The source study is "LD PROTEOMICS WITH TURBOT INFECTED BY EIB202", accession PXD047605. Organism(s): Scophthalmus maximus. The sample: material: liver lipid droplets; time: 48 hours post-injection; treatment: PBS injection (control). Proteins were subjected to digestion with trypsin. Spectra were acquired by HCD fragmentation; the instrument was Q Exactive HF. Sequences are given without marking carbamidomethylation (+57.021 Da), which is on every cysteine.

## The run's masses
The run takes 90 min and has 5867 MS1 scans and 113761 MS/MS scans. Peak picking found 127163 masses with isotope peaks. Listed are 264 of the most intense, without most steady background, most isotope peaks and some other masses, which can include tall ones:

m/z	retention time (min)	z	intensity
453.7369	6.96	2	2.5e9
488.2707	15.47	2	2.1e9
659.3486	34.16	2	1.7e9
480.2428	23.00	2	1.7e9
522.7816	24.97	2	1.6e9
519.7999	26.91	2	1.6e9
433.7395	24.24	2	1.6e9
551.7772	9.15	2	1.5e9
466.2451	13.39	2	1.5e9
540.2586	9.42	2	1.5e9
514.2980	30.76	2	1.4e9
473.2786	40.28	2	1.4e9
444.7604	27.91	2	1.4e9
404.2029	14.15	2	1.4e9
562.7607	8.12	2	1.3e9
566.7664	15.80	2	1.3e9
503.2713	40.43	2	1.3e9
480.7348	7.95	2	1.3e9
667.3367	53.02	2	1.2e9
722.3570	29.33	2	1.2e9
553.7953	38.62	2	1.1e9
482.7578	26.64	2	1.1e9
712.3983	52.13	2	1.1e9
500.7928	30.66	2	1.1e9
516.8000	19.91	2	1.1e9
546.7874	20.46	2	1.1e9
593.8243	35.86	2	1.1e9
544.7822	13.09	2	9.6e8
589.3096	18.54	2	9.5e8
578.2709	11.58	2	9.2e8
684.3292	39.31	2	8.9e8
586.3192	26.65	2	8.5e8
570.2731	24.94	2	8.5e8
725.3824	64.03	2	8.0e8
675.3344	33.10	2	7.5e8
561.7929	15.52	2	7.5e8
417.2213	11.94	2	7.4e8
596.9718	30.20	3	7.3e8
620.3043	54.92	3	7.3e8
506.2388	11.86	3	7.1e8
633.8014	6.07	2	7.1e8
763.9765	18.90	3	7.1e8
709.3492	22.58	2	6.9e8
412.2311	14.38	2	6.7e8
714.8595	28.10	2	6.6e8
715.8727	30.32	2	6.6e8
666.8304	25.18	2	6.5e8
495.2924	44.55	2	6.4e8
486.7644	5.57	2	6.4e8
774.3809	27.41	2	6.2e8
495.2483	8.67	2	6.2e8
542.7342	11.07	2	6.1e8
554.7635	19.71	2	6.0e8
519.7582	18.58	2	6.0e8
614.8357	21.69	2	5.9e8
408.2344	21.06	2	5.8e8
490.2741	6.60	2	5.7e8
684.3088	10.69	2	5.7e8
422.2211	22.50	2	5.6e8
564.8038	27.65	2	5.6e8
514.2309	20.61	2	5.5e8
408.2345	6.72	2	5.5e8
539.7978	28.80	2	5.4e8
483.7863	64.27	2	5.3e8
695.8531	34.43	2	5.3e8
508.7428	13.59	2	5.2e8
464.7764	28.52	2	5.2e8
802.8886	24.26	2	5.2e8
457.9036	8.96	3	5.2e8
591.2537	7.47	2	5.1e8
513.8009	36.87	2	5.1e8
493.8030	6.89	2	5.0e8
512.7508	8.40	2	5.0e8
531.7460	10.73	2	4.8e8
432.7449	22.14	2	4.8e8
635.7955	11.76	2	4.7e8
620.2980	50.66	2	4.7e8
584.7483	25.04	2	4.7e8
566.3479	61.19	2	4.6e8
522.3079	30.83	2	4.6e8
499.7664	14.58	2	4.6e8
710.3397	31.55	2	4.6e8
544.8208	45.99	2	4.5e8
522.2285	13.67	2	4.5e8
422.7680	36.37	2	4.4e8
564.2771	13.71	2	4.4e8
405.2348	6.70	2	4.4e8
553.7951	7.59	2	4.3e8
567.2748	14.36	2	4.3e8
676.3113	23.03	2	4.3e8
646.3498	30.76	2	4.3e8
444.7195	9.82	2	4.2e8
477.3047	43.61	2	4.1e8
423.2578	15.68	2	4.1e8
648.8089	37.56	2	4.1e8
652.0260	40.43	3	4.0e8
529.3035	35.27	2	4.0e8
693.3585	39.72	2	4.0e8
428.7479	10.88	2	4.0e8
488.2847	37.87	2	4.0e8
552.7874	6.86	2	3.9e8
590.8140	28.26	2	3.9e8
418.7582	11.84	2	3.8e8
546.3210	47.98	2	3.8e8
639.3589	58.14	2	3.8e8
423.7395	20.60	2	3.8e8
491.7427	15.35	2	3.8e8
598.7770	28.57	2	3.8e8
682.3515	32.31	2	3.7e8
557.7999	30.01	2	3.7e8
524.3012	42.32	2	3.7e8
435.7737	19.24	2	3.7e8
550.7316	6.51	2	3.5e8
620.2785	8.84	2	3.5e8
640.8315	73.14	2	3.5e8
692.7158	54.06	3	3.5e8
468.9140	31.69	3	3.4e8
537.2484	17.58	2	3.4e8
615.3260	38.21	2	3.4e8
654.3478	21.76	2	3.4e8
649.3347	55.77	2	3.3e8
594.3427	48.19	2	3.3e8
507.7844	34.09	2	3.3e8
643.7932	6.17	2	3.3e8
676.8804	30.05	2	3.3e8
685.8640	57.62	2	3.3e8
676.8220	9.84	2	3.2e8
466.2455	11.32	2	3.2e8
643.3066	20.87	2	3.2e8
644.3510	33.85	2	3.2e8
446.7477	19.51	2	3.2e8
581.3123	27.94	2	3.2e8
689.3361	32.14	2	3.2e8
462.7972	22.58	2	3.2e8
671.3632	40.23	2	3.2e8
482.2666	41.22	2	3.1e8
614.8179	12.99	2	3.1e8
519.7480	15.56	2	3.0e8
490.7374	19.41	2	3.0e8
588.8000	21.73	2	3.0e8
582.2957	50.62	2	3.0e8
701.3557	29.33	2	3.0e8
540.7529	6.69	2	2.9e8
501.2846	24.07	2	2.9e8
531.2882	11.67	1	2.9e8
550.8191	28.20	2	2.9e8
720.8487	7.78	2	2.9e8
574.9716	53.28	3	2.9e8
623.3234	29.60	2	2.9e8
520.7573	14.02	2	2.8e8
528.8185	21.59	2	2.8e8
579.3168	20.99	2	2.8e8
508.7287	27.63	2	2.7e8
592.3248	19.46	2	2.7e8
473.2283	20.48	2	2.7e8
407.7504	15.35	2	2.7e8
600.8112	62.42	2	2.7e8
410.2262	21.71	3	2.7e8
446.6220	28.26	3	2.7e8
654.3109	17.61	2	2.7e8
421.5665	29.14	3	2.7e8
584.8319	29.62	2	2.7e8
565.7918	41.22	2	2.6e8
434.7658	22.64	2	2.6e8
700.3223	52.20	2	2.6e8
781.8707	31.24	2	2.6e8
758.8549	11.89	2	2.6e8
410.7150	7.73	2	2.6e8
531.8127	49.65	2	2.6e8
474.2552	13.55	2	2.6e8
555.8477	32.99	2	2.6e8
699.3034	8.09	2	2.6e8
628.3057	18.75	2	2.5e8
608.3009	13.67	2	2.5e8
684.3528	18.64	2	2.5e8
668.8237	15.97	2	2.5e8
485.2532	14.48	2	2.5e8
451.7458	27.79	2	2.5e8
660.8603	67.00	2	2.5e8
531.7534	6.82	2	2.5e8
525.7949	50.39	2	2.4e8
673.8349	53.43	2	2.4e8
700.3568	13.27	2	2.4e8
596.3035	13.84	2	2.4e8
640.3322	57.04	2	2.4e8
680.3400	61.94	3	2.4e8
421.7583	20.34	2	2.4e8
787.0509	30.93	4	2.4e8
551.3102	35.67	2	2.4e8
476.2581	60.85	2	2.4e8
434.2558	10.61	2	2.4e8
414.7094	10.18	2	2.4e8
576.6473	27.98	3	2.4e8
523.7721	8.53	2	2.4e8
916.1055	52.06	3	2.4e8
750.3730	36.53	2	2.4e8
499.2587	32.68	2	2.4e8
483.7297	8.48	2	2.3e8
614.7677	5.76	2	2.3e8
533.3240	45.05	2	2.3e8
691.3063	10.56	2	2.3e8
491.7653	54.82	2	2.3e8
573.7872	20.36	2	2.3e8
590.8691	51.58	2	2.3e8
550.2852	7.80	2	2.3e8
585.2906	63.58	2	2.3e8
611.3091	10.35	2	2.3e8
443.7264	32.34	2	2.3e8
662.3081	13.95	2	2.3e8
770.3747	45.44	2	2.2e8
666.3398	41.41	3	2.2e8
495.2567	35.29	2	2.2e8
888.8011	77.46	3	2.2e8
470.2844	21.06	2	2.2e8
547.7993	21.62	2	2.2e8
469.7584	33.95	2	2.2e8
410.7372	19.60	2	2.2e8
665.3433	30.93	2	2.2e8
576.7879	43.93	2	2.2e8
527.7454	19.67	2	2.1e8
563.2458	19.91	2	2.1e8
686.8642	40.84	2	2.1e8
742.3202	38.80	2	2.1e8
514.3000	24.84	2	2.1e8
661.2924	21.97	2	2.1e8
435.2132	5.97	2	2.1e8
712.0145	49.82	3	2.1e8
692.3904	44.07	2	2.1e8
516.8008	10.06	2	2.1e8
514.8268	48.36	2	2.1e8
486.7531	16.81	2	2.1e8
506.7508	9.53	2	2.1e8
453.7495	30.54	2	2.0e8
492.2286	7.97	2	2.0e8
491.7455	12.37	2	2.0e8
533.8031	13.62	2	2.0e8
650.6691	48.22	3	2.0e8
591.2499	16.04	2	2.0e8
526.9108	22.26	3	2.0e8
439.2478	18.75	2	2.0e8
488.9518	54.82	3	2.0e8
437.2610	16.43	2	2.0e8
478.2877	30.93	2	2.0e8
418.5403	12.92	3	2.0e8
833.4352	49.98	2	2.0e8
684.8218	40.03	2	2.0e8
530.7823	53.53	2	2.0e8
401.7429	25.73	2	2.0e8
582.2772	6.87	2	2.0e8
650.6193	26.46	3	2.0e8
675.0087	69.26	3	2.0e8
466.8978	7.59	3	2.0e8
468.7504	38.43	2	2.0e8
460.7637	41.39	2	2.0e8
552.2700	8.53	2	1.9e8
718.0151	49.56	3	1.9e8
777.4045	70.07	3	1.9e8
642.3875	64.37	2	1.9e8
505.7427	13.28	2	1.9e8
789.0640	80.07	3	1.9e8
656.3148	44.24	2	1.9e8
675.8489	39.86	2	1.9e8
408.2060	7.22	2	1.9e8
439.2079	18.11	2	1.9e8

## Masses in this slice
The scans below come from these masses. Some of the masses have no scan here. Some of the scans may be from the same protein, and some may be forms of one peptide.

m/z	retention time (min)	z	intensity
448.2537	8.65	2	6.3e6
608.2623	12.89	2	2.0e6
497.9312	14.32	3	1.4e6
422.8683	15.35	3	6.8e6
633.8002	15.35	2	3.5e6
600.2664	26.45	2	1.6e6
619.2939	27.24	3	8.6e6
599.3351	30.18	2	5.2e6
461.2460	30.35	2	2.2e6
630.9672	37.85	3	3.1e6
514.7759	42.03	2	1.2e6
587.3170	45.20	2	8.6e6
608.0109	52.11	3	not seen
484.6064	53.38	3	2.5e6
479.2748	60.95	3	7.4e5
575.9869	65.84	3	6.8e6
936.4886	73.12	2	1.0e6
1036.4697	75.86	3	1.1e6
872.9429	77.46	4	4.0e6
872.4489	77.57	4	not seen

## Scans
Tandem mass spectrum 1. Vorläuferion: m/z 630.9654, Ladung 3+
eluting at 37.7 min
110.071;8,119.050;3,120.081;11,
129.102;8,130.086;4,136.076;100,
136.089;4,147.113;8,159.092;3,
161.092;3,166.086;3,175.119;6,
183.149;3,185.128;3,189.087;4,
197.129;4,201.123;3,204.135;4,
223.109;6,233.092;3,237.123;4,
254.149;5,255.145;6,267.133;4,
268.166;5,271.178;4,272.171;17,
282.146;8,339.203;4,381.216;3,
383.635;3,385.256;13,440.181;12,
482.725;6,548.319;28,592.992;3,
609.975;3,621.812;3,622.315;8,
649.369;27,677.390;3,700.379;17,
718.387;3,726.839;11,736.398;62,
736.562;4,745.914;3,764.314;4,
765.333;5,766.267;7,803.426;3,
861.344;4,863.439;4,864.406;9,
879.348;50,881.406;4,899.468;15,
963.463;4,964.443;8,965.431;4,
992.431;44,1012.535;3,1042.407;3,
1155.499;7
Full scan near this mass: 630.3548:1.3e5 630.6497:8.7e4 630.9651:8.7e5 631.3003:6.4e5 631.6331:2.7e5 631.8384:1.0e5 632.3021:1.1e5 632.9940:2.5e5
What it could be:
1. LPAHDDDDLYSTYIPR, probability 99%
From: Amine oxidase (aoc1, A0A8D2ZQJ0)
Peak identities: imm H 110.071, imm Y 136.076, ST-28 internal 161.092, y1 175.119, a2 183.149, ST internal 189.087, y2-17 255.145, y2 272.171, y3 385.256, b8(2+) 440.181, y4 548.319, y10(2+) 621.812, y5 649.369, y6-18 718.387, y6 736.398, b7 764.314, b8-18 861.344, b8 879.348, y7 899.468, a9 964.443, b9 992.431, y8 1012.535, b10 1155.499

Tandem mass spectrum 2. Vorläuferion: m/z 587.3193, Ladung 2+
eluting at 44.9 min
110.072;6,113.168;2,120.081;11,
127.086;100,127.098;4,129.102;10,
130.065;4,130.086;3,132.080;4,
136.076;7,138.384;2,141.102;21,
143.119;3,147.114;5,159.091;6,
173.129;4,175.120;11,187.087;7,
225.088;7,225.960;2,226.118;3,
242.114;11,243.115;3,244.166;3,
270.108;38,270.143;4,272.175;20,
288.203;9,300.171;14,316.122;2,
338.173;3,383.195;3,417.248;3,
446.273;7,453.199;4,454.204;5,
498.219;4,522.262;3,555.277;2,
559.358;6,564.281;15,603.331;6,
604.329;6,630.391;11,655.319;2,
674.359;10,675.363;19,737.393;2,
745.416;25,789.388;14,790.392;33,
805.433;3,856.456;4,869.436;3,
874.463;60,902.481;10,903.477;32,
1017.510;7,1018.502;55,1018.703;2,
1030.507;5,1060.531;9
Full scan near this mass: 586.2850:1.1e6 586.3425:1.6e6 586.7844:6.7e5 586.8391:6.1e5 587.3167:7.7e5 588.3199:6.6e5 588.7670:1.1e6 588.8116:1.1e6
What it could be:
1. LWEDALTVAR, probability 99%
From: Tetratricopeptide repeat protein 17 (F2P81_004190, A0A6A4T9Z9)
Peak identities: imm W 159.091, y1 175.120, a2 272.175, b2 300.171, y4 446.273, y9-17(2+) 522.262, y5 559.358, y6 630.391, y7 745.416, y8-18 856.456, y8 874.463, y9 1060.531

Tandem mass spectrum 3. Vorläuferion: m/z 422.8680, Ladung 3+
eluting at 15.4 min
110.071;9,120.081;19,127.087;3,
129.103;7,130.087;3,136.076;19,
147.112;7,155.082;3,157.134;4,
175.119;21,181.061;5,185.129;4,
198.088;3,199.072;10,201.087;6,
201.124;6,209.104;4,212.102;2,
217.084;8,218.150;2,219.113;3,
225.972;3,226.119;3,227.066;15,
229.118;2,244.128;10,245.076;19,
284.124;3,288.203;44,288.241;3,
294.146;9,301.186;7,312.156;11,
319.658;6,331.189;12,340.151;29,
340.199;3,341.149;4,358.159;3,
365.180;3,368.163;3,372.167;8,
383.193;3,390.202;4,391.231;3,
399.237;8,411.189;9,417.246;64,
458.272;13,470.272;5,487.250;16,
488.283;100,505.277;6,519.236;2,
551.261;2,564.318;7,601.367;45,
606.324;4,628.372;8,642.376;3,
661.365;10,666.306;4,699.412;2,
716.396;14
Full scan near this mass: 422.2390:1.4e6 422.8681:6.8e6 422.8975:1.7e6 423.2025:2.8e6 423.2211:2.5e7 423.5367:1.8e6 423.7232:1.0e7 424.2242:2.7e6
What it could be:
1. YAHFFNPNEK, probability 99%
From: Amine oxidase (aoc1, A0A8D2ZQJ0)
Peak identities: imm H 110.071, imm F 120.081, y1-18 129.103, y1-17 130.087, imm Y 136.076, y1 147.112, y4(2+) 244.128, b3 372.167, y3 390.202, y4 487.250, b4 519.236, b5 666.306
Probable co-eluting peptide: EDLAEIR, charge 2, m/z 423.22; its peaks: y1 175.119, b2 245.076, y2 288.203, b3 358.159, y3 417.246, y4 488.283, y5 601.367, y6 716.396

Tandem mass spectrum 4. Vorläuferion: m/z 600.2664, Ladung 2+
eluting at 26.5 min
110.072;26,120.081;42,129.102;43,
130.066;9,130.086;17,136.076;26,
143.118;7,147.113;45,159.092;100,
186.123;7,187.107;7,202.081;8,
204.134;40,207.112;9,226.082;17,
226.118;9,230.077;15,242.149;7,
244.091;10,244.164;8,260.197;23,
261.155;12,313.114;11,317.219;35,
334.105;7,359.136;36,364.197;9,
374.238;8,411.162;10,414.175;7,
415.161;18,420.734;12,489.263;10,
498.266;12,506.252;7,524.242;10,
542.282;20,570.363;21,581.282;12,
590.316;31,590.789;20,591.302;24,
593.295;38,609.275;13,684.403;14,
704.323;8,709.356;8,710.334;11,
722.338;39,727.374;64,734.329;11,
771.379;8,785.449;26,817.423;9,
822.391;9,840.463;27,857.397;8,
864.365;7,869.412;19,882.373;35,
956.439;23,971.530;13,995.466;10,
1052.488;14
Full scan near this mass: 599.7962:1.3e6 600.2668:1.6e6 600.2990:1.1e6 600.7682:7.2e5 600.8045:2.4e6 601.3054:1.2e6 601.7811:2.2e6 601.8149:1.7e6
What it could be:
1. ENSFESMDLK, probability 99%
From: Amine oxidase (aoc1, A0A8D2ZQJ0)
Peak identities: imm F 120.081, y1-18 129.102, y1-17 130.086, y1 147.113, b2-18 226.082, b2 244.091, y2 260.197, b3-18 313.114, SMD internal 334.105, y5 593.295, y6-18 704.323, y6 722.338, y7 869.412, y8 956.439

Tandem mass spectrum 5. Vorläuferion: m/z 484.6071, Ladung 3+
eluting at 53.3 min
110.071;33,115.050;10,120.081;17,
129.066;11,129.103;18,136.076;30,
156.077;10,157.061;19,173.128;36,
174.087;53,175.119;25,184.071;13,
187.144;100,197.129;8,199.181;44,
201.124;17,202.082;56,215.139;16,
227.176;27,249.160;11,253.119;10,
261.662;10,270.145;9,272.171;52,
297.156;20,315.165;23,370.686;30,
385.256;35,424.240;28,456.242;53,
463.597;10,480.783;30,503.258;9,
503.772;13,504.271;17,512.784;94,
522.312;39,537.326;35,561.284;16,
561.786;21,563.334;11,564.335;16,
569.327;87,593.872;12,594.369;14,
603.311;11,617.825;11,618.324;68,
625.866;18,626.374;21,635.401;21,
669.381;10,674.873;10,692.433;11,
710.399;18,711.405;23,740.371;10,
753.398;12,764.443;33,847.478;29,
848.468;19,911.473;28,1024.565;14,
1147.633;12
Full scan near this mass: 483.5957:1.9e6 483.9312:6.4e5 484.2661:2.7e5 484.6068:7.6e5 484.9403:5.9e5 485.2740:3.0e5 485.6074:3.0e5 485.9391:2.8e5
What it could be:
1. NSILLM(+15.99)ELHLPR, probability 99%
From: Amine oxidase (aoc1, A0A8D2ZQJ0)
Peak identities: imm H 110.071, SI-28 internal 173.128, a2 174.087, y1 175.119, b2-18 184.071, IL-28 internal 199.181, SI internal 201.124, b2 202.082, IL internal 227.176, y4(2+) 261.662, y2 272.171, b3-18 297.156, b3 315.165, y3 385.256, y7-64(2+) 424.240, y7(2+) 456.242, y8-64(2+) 480.783, y8-18(2+) 503.772, y8-17(2+) 504.271, y8(2+) 512.784, y4 522.312, y9-64(2+) 537.326, y9(2+) 569.327, y10-64(2+) 593.872, y10-64(2+) M+1 594.369, y10(2+) 625.866, y5 635.401, y11(2+) 669.381, y6 764.443, y7-64 847.478, y7 911.473, y8 1024.565

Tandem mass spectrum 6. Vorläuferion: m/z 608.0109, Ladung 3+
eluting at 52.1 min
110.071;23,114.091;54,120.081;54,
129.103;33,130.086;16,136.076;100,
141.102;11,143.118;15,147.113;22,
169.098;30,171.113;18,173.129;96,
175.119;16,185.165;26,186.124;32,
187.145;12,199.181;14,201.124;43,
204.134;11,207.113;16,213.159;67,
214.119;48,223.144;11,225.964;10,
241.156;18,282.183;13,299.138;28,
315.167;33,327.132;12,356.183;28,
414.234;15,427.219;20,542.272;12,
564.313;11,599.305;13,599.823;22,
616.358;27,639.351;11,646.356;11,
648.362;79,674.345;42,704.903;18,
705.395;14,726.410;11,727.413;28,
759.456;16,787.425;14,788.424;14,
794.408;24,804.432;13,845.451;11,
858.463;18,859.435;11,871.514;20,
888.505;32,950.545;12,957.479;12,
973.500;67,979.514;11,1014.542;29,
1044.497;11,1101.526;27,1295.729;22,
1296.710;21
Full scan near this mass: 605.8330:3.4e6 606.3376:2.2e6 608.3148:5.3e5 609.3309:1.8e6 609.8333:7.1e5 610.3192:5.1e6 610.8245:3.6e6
What it could be:
1. TVNVIPAIGLNVHSM(+15.99)LK, probability 95%
From: Large ribosomal subunit protein uL4m (F2P81_009728, A0A6A4T0S2)
Peak identities: imm H 110.071, y1-18 129.103, y1-17 130.086, y1 147.113, a2 173.129, b2 201.124, IPA internal 282.183, b3 315.167, b4 414.234, y10(2+) 564.313, y12-64(2+) 616.358, y12-18(2+) 639.351, y12(2+) 648.362, y13(2+) 704.903, y9-64 950.545, y9 1014.542

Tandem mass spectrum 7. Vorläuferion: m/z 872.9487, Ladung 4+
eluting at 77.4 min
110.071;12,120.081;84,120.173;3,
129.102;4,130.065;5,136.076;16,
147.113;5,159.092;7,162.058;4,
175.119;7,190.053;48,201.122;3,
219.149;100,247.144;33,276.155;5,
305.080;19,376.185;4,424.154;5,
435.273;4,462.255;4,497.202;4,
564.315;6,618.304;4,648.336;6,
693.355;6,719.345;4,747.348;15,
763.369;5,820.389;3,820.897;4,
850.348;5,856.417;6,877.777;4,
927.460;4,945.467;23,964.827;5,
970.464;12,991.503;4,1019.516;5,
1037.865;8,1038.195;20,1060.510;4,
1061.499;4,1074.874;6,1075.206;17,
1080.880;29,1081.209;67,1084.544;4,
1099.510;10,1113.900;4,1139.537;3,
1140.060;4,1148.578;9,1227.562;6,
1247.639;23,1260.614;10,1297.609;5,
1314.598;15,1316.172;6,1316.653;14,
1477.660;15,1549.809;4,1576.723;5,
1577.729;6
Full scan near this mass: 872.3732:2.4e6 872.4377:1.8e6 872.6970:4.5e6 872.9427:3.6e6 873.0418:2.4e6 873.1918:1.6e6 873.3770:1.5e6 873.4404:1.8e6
What it could be:
1. FVEGYFIHPVGFEVLINHQSLDPAEWSVEK picked at isotope +2, probability 90%
From: Amine oxidase (aoc1, A0A8D2ZQJ0)
Peak identities: imm H 110.071, imm F 120.081, y1-18 129.102, imm Y 136.076, y1 147.113, imm W 159.092, SL internal 201.122, a2 219.149, b2 247.144, y2 276.155, b3 376.185, y4 462.255, EGYF internal 497.202, y5 648.336, y13(2+) 763.369, y14(2+) 820.389, y14(2+) M+1 820.897, b7 856.417, y23(3+) 877.777, y8-18 927.460, y8 945.467, y27(3+) 1037.865, b27(3+) 1038.195, y9 1060.510, y28(3+) 1080.880, y28(3+) M+1 1081.209, y29(3+) 1113.900, b20-18(2+) 1148.578, y22(2+) 1247.639, y11 1260.614, y23(2+) 1316.172

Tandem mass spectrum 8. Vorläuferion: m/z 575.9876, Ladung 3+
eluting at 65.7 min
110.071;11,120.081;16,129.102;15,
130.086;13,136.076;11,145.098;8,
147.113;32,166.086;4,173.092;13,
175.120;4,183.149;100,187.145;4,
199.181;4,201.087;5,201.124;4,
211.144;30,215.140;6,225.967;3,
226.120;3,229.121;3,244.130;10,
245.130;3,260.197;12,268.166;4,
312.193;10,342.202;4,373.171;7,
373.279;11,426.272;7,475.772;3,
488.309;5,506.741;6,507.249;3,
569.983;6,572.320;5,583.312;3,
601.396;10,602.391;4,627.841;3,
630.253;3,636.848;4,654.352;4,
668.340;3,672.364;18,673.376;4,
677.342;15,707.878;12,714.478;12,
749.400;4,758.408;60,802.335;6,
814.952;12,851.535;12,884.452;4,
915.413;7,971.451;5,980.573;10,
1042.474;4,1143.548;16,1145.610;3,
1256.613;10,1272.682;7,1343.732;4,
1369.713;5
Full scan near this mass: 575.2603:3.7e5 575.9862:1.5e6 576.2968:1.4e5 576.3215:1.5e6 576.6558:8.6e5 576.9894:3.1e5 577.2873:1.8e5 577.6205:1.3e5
What it could be:
1. PITAAEYEHIIDILK, probability 99%
From: Amine oxidase (aoc1, A0A8D2ZQJ0)
Peak identities: imm H 110.071, y1-18 129.102, y1-17 130.086, imm Y 136.076, TA-28 internal 145.098, y1 147.113, TA internal 173.092, a2 183.149, y3(2+) 187.145, AE internal 201.087, b2 211.144, IT internal 215.140, TAA-18 internal 226.120, TAA internal 244.130, y2 260.197, b3 312.193, IID internal 342.202, TAAE internal 373.171, y3 373.279, y7(2+) 426.272, y4 488.309, b9(2+) 506.741, precursor-18(3+) 569.983, y9(2+) 572.320, b6 583.312, y5 601.396, y10-18(2+) 627.841, y10(2+) 636.848, b12-18(2+) 668.340, y11(2+) 672.364, b12(2+) 677.342, y12(2+) 707.878, y6 714.478, y13-18(2+) 749.400, y13(2+) 758.408, y14(2+) 814.952, y7 851.535, y8 980.573, y10 1272.682, y11 1343.732

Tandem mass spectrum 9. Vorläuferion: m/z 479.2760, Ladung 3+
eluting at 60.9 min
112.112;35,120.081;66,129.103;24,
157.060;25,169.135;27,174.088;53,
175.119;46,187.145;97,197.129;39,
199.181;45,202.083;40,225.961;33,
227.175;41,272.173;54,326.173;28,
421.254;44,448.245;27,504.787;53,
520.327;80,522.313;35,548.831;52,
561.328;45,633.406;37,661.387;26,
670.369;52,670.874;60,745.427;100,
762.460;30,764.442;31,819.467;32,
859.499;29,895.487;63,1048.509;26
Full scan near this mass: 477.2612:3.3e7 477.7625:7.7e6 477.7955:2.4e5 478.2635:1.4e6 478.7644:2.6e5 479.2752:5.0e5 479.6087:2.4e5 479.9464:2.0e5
Relative to scan 5, the neutral mass is about 15.99 Da lighter. The peaks in common include that scan's b2, y1, y2, y4 and y6. Moved by the same mass, divided by the ion's charge: scan 5's y7 to 895.487, y7(2+) to 448.245, y8(2+) to 504.787, y9(2+) to 561.328, y11(2+) to 661.387.
What it could be:
1. NSILLMELHLPR, probability 99%
From: Amine oxidase (aoc1, A0A8D2ZQJ0)
Peak identities: a2 174.088, y1 175.119, b2 202.083, y2 272.173, y7(2+) 448.245, y8(2+) 504.787, y4 522.313, y9(2+) 561.328, y11(2+) 661.387, y6 764.442, y7 895.487

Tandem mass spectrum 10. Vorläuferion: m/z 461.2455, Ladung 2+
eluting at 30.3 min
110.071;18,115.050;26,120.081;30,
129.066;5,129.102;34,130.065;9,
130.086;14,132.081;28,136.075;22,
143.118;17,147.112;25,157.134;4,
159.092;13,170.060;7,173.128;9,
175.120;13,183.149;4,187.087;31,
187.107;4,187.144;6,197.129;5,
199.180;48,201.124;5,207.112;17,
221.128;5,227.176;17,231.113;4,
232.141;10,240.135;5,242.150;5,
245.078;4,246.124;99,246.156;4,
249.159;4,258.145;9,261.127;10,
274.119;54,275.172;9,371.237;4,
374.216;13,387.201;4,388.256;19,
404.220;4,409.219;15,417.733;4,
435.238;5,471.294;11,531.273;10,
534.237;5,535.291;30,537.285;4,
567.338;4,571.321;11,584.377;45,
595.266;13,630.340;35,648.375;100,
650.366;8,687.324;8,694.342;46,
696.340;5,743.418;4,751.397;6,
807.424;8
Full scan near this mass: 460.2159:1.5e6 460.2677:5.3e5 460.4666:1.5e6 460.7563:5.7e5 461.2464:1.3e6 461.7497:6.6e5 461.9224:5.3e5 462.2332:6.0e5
What it could be:
1. SWIM(+15.99)LQK, probability 99%
From: Amine oxidase (aoc1, A0A8D2ZQJ0)
Peak identities: y1-18 129.102, y1-17 130.086, y1 147.112, imm W 159.092, a2 246.124, y2-17 258.145, b2 274.119, y2 275.172, b3 387.201, y3 388.256, y6-17(2+) 409.219, y6(2+) 417.733, y4-64 471.294, b4 534.237, y4 535.291, y5-64 584.377, y5 648.375
Probable co-eluting peptide: LIVCLM(+15.99)R, charge 2, m/z 460.76; its peaks: y1 175.120, b2 227.176, y3 435.238, y4 595.266, y5 694.342, y6 807.424

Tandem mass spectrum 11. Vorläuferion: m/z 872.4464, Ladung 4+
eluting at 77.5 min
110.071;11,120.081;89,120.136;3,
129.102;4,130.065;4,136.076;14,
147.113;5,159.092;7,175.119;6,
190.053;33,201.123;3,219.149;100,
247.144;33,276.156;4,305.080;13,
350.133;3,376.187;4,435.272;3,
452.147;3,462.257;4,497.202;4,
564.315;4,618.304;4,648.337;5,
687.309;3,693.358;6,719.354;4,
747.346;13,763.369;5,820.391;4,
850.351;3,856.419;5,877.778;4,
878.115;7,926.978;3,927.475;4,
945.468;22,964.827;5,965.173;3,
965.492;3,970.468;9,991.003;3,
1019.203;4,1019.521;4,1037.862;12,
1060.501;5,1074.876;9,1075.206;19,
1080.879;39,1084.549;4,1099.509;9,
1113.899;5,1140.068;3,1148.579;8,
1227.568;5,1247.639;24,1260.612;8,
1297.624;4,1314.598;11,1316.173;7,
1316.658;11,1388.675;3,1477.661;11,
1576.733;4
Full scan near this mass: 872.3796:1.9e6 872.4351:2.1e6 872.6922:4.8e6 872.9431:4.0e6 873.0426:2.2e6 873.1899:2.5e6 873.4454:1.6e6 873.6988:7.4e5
What it could be:
1. FVEGYFIHPVGFEVLINHQSLDPAEWSVEK, probability 90%
From: Amine oxidase (aoc1, A0A8D2ZQJ0)
Peak identities: imm H 110.071, imm F 120.081, y1-18 129.102, imm Y 136.076, y1 147.113, imm W 159.092, SL internal 201.123, a2 219.149, b2 247.144, y2 276.156, EGY internal 350.133, b3 376.187, y4 462.257, EGYF internal 497.202, y5 648.337, y13(2+) 763.369, y14(2+) 820.391, b7 856.419, y23(3+) 877.778, y23(3+) M+1 878.115, y8 945.468, y27(3+) 1037.862, y9 1060.501, y28(3+) 1080.879, y29(3+) 1113.899, b20-18(2+) 1148.579, y22(2+) 1247.639, y11 1260.612, y23(2+) 1316.173, y12 1388.675

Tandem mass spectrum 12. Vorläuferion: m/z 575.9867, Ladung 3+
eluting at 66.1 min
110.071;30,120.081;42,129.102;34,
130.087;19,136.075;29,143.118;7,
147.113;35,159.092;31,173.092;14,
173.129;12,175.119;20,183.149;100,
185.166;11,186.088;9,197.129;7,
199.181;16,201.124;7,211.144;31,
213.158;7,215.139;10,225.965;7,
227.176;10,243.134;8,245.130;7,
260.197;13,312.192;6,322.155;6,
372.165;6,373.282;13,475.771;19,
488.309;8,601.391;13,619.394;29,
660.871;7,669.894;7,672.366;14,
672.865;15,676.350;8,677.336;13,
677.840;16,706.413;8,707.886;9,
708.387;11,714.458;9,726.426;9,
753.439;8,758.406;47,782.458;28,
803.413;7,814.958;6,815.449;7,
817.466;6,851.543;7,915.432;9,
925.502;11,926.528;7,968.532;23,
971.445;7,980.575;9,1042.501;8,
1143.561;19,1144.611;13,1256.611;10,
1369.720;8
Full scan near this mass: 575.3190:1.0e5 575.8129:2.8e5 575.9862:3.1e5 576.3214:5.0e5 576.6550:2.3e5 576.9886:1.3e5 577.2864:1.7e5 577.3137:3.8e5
The same precursor as scan 8 and at about the same time. The peaks in common include that scan's y4, y5, y7, y8, y11(2+), y12(2+), y13(2+) and y14(2+).
What it could be:
1. PITAAEYEHIIDILK, probability 99%
From: Amine oxidase (aoc1, A0A8D2ZQJ0)
Peak identities: imm H 110.071, y1-18 129.102, y1-17 130.087, imm Y 136.075, y1 147.113, TA internal 173.092, a2 183.149, IT-18 internal 197.129, II-28 internal 199.181, b2 211.144, IT internal 215.139, II internal 227.176, y2 260.197, b3 312.192, y3 373.282, y4 488.309, y5 601.391, y11(2+) 672.366, y11(2+) M+1 672.865, b12(2+) 677.336, b12(2+) M+1 677.840, y12(2+) 707.886, y12(2+) M+1 708.387, y13(2+) 758.406, y14(2+) 814.958, y7 851.543, y8 980.575

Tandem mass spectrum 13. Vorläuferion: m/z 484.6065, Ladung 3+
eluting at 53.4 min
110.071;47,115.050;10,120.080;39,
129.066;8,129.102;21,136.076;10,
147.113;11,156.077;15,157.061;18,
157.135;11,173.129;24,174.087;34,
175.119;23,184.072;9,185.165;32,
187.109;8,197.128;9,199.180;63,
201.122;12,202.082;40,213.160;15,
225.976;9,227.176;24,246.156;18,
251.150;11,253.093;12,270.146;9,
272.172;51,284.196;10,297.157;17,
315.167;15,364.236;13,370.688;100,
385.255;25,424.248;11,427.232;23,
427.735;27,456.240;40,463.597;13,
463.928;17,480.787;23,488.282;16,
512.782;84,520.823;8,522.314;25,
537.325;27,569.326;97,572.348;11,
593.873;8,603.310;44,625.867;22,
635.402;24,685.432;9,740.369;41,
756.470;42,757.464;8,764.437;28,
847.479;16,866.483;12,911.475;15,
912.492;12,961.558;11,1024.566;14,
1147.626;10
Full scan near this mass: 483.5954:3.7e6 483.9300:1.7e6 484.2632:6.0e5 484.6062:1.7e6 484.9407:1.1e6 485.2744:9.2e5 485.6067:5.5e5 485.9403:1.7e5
Same precursor as scan 5 and at about the same time. Shared peaks include scan 5's y5, y6, y7, y7(2+), y8, y8(2+), y9(2+) and y10(2+).
What it could be:
1. NSILLM(+15.99)ELHLPR, probability 99%
From: Amine oxidase (aoc1, A0A8D2ZQJ0)
Peak identities: imm H 110.071, SI-28 internal 173.129, a2 174.087, y1 175.119, b2-18 184.072, IL-28 internal 199.180, SI internal 201.122, b2 202.082, IL internal 227.176, LH internal 251.150, y2 272.172, b3-18 297.157, b3 315.167, LHL internal 364.236, y3 385.255, y7(2+) 456.240, y8-64(2+) 480.787, y8(2+) 512.782, y4 522.314, y9-64(2+) 537.325, y9(2+) 569.326, y10-64(2+) 593.873, y10(2+) 625.867, y5 635.402, y6 764.437, y7-64 847.479, y7 911.475, b8-18 912.492, y8 1024.566
Probable co-eluting peptide: VLAINILGR, charge 2, m/z 484.82; its peaks: b2 213.160, b3 284.196, y5 572.348, y6 685.432, y7 756.470

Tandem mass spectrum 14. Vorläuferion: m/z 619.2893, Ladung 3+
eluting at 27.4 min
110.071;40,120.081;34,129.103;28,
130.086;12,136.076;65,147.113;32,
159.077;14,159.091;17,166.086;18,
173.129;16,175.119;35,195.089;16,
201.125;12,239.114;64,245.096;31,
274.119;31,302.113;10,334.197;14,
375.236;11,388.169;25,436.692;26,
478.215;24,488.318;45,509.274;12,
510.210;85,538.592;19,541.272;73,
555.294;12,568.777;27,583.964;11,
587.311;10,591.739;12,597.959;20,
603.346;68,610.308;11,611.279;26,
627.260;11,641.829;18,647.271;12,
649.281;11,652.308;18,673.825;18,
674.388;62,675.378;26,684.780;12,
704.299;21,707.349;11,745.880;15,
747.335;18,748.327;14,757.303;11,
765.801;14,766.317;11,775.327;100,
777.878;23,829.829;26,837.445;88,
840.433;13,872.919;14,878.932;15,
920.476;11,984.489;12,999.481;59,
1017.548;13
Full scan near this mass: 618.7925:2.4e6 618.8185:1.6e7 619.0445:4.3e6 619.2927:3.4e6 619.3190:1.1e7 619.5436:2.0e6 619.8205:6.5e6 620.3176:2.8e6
What it could be:
1. DWAHHGAPM(+15.99)YADLTVR, probability 99%
From: Amine oxidase (aoc1, A0A8D2ZQJ0)
Peak identities: imm H 110.071, imm Y 136.076, imm W 159.091, TV-28 internal 173.129, y1 175.119, HG internal 195.089, TV internal 201.125, PM(+15.99) internal 245.096, a2 274.119, b2 302.113, y3 375.236, b7(2+) 388.169, b8(2+) 436.692, y4 488.318, y9-64(2+) 509.274, b4 510.210, y9(2+) 541.272, b10(2+) 591.739, precursor-64(3+) 597.959, y5 603.346, b11(2+) 627.260, y12-64(2+) 641.829, b5 647.271, y12(2+) 673.825, y6 674.388, b12(2+) 684.780, b6 704.299, y14-64(2+) 745.880, a7 747.335, b7-18 757.303, b7 775.327, y14(2+) 777.878, y7 837.445, y8 984.489

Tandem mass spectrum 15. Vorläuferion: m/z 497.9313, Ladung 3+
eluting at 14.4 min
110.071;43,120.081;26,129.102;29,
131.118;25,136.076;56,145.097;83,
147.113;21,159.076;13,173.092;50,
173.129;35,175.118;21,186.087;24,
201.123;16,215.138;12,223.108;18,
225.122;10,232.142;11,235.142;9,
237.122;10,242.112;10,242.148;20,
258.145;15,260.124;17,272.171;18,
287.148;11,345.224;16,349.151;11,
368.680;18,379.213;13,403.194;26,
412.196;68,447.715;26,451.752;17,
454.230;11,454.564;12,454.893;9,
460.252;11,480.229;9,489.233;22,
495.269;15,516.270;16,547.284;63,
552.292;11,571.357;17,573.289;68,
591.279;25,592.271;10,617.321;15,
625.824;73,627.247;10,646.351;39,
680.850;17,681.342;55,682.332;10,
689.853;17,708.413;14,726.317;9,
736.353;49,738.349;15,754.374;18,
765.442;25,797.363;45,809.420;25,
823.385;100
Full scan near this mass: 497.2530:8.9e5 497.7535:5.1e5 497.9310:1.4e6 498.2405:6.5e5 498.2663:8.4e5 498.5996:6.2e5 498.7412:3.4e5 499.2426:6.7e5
What it could be:
1. IQFNSHGHSVLPR, probability 99%
From: Amine oxidase (aoc1, A0A8D2ZQJ0)
Peak identities: imm H 110.071, imm F 120.081, y1 175.118, b2-17 225.122, b2 242.148, y2 272.171, FNS internal 349.151, y8(2+) 451.752, y9(2+) 495.269, y10(2+) 552.292, y5 571.357, y11-17(2+) 617.321, y11(2+) 625.824, y12-18(2+) 680.850, y12-17(2+) 681.342, y12(2+) 689.853, y6 708.413, y7 765.442

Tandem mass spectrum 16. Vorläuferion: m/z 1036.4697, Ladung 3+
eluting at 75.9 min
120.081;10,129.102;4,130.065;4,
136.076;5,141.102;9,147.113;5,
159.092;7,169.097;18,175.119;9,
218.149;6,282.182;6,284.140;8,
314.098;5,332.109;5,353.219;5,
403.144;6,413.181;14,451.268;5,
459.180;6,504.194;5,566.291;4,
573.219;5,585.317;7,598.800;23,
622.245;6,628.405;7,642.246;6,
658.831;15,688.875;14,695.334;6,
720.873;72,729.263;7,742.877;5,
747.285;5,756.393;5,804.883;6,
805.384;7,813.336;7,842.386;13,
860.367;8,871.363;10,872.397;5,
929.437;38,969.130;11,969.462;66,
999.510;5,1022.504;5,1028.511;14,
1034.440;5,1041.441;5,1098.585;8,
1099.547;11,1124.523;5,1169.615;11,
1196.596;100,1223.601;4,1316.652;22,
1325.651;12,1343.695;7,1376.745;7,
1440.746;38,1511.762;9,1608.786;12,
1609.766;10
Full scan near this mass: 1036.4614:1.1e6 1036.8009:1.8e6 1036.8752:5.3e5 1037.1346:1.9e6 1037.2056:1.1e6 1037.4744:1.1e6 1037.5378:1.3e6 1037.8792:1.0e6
What it could be:
1. DSEATSSSIYTQNDPWEPAVSFEDYIR, probability 90%
From: Amine oxidase (aoc1, A0A8D2ZQJ0)
Peak identities: imm F 120.081, imm Y 136.076, imm W 159.092, y1 175.119, b3-18 314.098, b3 332.109, b4 403.144, PWE internal 413.181, y3 451.268, TQND internal 459.180, b5 504.194, y4 566.291, b6-18 573.219, y10(2+) 598.800, y5 695.334, b8-18 747.285, y13(2+) 804.883, y13(2+) M+1 805.384, b9-18 860.367, y7 929.437, y8 1028.511, b10 1041.441, y9 1099.547, y10 1196.596, y11 1325.651, y13 1608.786
Probable co-eluting peptide: LIGDPNLEFVAM(+15.99)PALAPPEVQM(+15.99)DPTLVAK, charge 3, m/z 1036.87; its peaks: y1 147.113, y2 218.149, y6 628.405, b9 999.510, b10 1098.585, b11 1169.615, b12 1316.652, y12 1343.695, y13 1440.746

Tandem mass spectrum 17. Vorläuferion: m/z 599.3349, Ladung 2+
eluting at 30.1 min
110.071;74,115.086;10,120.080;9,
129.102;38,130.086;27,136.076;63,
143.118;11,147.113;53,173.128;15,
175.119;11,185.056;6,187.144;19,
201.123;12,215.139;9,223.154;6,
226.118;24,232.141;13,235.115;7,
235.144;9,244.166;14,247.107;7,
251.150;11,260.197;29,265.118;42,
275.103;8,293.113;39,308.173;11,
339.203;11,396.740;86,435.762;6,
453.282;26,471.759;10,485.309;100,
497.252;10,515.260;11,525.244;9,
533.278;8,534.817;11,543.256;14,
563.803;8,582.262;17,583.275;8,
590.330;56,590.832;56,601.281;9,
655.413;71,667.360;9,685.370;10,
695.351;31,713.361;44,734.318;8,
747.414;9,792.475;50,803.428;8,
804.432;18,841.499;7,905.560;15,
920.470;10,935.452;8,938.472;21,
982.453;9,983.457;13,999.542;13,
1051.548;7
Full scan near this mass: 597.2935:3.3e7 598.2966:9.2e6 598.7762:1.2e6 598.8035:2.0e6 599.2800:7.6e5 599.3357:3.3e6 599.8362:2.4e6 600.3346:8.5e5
What it could be:
1. EYLHGIPQLK, probability 99%
From: Amine oxidase (aoc1, A0A8D2ZQJ0)
Peak identities: imm H 110.071, y1-18 129.102, y1-17 130.086, imm Y 136.076, y1 147.113, LH-28 internal 223.154, PQ internal 226.118, LH internal 251.150, y2 260.197, a2 265.118, b2-18 275.103, b2 293.113, LHG internal 308.173, IPQ internal 339.203, y7(2+) 396.740, y8(2+) 453.282, y4 485.309, a4 515.260, b4-18 525.244, y9(2+) 534.817, b4 543.256, b5-18 582.262, precursor-18(2+) 590.330, precursor-18(2+) M+1 590.832, y6 655.413, a6 685.370, b6-18 695.351, b6 713.361, y7 792.475, y8 905.560, b8-18 920.470, b8 938.472, b9 1051.548

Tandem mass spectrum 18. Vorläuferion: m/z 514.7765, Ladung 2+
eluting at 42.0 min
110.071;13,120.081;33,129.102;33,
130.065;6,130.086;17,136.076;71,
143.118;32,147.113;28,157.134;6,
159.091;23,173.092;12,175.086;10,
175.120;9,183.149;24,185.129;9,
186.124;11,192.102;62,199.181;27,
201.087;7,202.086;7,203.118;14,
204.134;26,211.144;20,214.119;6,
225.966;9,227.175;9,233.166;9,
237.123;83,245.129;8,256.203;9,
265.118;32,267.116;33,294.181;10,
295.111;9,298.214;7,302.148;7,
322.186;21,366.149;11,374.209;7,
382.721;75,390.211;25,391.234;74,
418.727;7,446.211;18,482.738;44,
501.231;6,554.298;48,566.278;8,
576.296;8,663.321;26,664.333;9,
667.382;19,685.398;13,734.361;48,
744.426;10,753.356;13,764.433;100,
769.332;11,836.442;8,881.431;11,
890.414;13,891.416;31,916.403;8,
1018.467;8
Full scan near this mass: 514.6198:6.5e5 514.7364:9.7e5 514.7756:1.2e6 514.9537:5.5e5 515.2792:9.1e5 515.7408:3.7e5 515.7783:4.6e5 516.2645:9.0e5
What it could be:
1. YTPLYPFK, probability 99%
From: Large ribosomal subunit protein uL4m (F2P81_009728, A0A6A4T0S2)
Peak identities: imm F 120.081, y1-18 129.102, y1-17 130.086, imm Y 136.076, y1 147.113, PL-28 internal 183.149, PL internal 211.144, a2 237.123, PF internal 245.129, b2 265.118, y2 294.181, y3-17 374.209, y6(2+) 382.721, y3 391.234, y4 554.298, y5 667.382, y6 764.433
Probable co-eluting peptide: M(+15.99)FASWWGK, charge 2, m/z 514.74; its peaks: y2 204.134, b2 295.111, b3 366.149, y3 390.211, y4 576.296, y5 663.321, y6 734.361, y7 881.431

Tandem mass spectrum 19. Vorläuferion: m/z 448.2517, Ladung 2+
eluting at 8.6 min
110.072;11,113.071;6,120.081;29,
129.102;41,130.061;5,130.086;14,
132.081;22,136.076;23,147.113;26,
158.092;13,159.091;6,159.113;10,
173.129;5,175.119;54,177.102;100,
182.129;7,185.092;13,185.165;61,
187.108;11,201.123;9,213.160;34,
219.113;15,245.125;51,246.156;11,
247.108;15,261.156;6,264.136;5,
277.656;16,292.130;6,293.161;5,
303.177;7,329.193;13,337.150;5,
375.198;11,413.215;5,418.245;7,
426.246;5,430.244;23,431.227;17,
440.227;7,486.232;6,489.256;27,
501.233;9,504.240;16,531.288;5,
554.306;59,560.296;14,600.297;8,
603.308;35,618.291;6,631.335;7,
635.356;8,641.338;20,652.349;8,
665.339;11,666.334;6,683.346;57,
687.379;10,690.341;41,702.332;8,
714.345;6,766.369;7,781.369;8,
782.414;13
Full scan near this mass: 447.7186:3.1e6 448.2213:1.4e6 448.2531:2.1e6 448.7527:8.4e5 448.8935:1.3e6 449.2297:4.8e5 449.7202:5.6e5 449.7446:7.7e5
What it could be:
1. LVEPQGPR, probability 98%
From: Amine oxidase (aoc1, A0A8D2ZQJ0)
Peak identities: y1-17 158.092, y1 175.119, a2 185.165, b2 213.160, y5(2+) 277.656, y3 329.193, y4-17 440.227, y5 554.306, y6-18 665.339, y6 683.346, y7 782.414

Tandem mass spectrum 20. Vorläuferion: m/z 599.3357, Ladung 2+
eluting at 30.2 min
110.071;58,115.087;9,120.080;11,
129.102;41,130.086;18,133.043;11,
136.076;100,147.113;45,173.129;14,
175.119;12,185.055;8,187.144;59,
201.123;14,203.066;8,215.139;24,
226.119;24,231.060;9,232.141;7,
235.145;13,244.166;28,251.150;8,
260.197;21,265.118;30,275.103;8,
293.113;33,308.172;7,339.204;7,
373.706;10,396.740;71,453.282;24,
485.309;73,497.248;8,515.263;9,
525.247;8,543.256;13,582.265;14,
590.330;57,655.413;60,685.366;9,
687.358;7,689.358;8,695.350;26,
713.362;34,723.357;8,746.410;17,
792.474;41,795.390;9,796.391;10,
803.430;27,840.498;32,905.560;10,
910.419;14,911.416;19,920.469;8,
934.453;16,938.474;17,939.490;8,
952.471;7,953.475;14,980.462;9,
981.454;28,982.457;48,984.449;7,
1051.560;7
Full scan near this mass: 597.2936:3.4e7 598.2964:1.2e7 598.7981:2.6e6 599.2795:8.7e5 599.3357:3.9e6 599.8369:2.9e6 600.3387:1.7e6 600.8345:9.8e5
The same precursor as scan 17 and at about the same time. Shared peaks include that scan's y1, y2, y4, y6, y7, y7(2+), y8 and y8(2+).
What it could be:
1. EYLHGIPQLK, probability 99%
From: Amine oxidase (aoc1, A0A8D2ZQJ0)
Peak identities: imm H 110.071, y1-18 129.102, y1-17 130.086, imm Y 136.076, y1 147.113, PQ internal 226.119, LH internal 251.150, y2 260.197, a2 265.118, b2-18 275.103, b2 293.113, LHG internal 308.172, IPQ internal 339.204, y7(2+) 396.740, y8(2+) 453.282, y4 485.309, a4 515.263, b4-18 525.247, b4 543.256, b5-18 582.265, precursor-18(2+) 590.330, y6 655.413, a6 685.366, b6-18 695.350, b6 713.362, y7 792.474, y8 905.560, b8-18 920.469, b8 938.474, b9 1051.560

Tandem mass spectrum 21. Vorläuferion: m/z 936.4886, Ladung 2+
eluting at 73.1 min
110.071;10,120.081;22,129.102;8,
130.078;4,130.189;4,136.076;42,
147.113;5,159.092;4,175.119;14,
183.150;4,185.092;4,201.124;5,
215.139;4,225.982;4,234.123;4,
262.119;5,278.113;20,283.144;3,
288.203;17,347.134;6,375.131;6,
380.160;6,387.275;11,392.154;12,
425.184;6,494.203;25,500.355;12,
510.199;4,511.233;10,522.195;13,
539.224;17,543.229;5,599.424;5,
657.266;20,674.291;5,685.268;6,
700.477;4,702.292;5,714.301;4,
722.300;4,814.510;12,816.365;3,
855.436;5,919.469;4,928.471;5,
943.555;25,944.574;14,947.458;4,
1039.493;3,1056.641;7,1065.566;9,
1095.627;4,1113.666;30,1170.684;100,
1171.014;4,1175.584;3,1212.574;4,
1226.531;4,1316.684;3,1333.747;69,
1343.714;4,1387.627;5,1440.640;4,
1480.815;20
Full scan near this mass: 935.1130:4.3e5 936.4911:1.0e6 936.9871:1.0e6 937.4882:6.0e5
What it could be:
1. GGYNFYGGLENTVLVLR, probability 99%
From: Amine oxidase (aoc1, A0A8D2ZQJ0)
Peak identities: imm F 120.081, imm Y 136.076, y1 175.119, TV internal 201.124, NF-28 internal 234.123, NF internal 262.119, b3 278.113, y2 288.203, b4-17 375.131, y3 387.275, b4 392.154, YNF internal 425.184, y4 500.355, a5 511.233, b5-17 522.195, b5 539.224, y5 599.424, a6 674.291, b6-17 685.268, y6 700.477, b6 702.292, y7 814.510, y8 943.555, y9 1056.641, y10 1113.666, y11 1170.684, y12 1333.747, y13 1480.815

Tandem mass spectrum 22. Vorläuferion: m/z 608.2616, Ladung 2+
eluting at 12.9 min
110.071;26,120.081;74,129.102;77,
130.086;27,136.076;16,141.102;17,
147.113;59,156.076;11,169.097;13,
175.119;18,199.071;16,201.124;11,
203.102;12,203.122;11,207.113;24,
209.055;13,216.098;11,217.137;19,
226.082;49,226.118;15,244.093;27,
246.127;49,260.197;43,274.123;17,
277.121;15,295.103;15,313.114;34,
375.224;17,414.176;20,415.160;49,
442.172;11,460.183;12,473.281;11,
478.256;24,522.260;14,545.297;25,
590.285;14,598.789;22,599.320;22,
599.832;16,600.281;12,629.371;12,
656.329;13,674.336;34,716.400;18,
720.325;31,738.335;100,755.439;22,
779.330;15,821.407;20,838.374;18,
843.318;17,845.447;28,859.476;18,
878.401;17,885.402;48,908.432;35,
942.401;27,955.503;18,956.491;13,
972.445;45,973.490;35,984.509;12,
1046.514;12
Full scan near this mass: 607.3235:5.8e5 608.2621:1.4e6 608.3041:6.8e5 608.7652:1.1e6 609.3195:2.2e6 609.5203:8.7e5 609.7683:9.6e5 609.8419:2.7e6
Against scan 4, this peptide measures about 15.99 Da heavier. Shared peaks include that scan's b2, y1 and y2. Shifted by that mass: scan 4's y6 to 738.335, y7 to 885.402.
What it could be:
1. ENSFESM(+15.99)DLK, probability 99%
From: Amine oxidase (aoc1, A0A8D2ZQJ0)
Peak identities: imm F 120.081, y1-18 129.102, y1-17 130.086, y1 147.113, a2 216.098, b2-18 226.082, b2 244.093, y2 260.197, b3-18 313.114, y3 375.224, b4-18 460.183, y4 522.260, y5-64 545.297, y6-64 674.336, y6-18 720.325, y6 738.335, y7-64 821.407, y7 885.402, y8-64 908.432

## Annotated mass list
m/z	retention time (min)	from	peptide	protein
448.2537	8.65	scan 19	LVEPQGPR	aoc1
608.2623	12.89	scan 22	ENSFESM(+15.99)DLK	aoc1
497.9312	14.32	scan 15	IQFNSHGHSVLPR	aoc1
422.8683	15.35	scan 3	YAHFFNPNEK	aoc1
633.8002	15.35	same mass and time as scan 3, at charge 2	YAHFFNPNEK	aoc1
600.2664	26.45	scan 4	ENSFESMDLK	aoc1
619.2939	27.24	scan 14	DWAHHGAPM(+15.99)YADLTVR	aoc1
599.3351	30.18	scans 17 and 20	EYLHGIPQLK	aoc1
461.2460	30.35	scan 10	SWIM(+15.99)LQK	aoc1
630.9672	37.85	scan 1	LPAHDDDDLYSTYIPR	aoc1
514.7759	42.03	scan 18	YTPLYPFK	Large ribosomal subunit protein uL4m (A0A6A4T0S2)
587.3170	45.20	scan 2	LWEDALTVAR	Tetratricopeptide repeat protein 17 (A0A6A4T9Z9)
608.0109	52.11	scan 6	TVNVIPAIGLNVHSM(+15.99)LK	Large ribosomal subunit protein uL4m (A0A6A4T0S2)
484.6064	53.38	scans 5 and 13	NSILLM(+15.99)ELHLPR	aoc1
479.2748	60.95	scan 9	NSILLMELHLPR	aoc1
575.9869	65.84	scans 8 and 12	PITAAEYEHIIDILK	aoc1
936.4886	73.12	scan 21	GGYNFYGGLENTVLVLR	aoc1
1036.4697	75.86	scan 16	DSEATSSSIYTQNDPWEPAVSFEDYIR	aoc1
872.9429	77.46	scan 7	FVEGYFIHPVGFEVLINHQSLDPAEWSVEK picked at isotope +2	aoc1
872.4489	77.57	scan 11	FVEGYFIHPVGFEVLINHQSLDPAEWSVEK	aoc1

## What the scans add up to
- Scans 1, 3, 4, 5, 7, 8, 9, 10, 11, 12, 13, 14, 15, 16, 17, 19, 20, 21 and 22: 13 peptides of Amine oxidase (aoc1, A0A8D2ZQJ0). These scans cover residues 26-41, 48-57, 69-80, 144-158, 202-238, 266-281, 295-302, 430-446, 519-528, 569-578, 589-601 and 623-649 of its 746 residues.
- Scans 6 and 18: 2 peptides of Large ribosomal subunit protein uL4m (F2P81_009728, A0A6A4T0S2). These scans cover residues 280-296 and 321-328 of its 335 residues.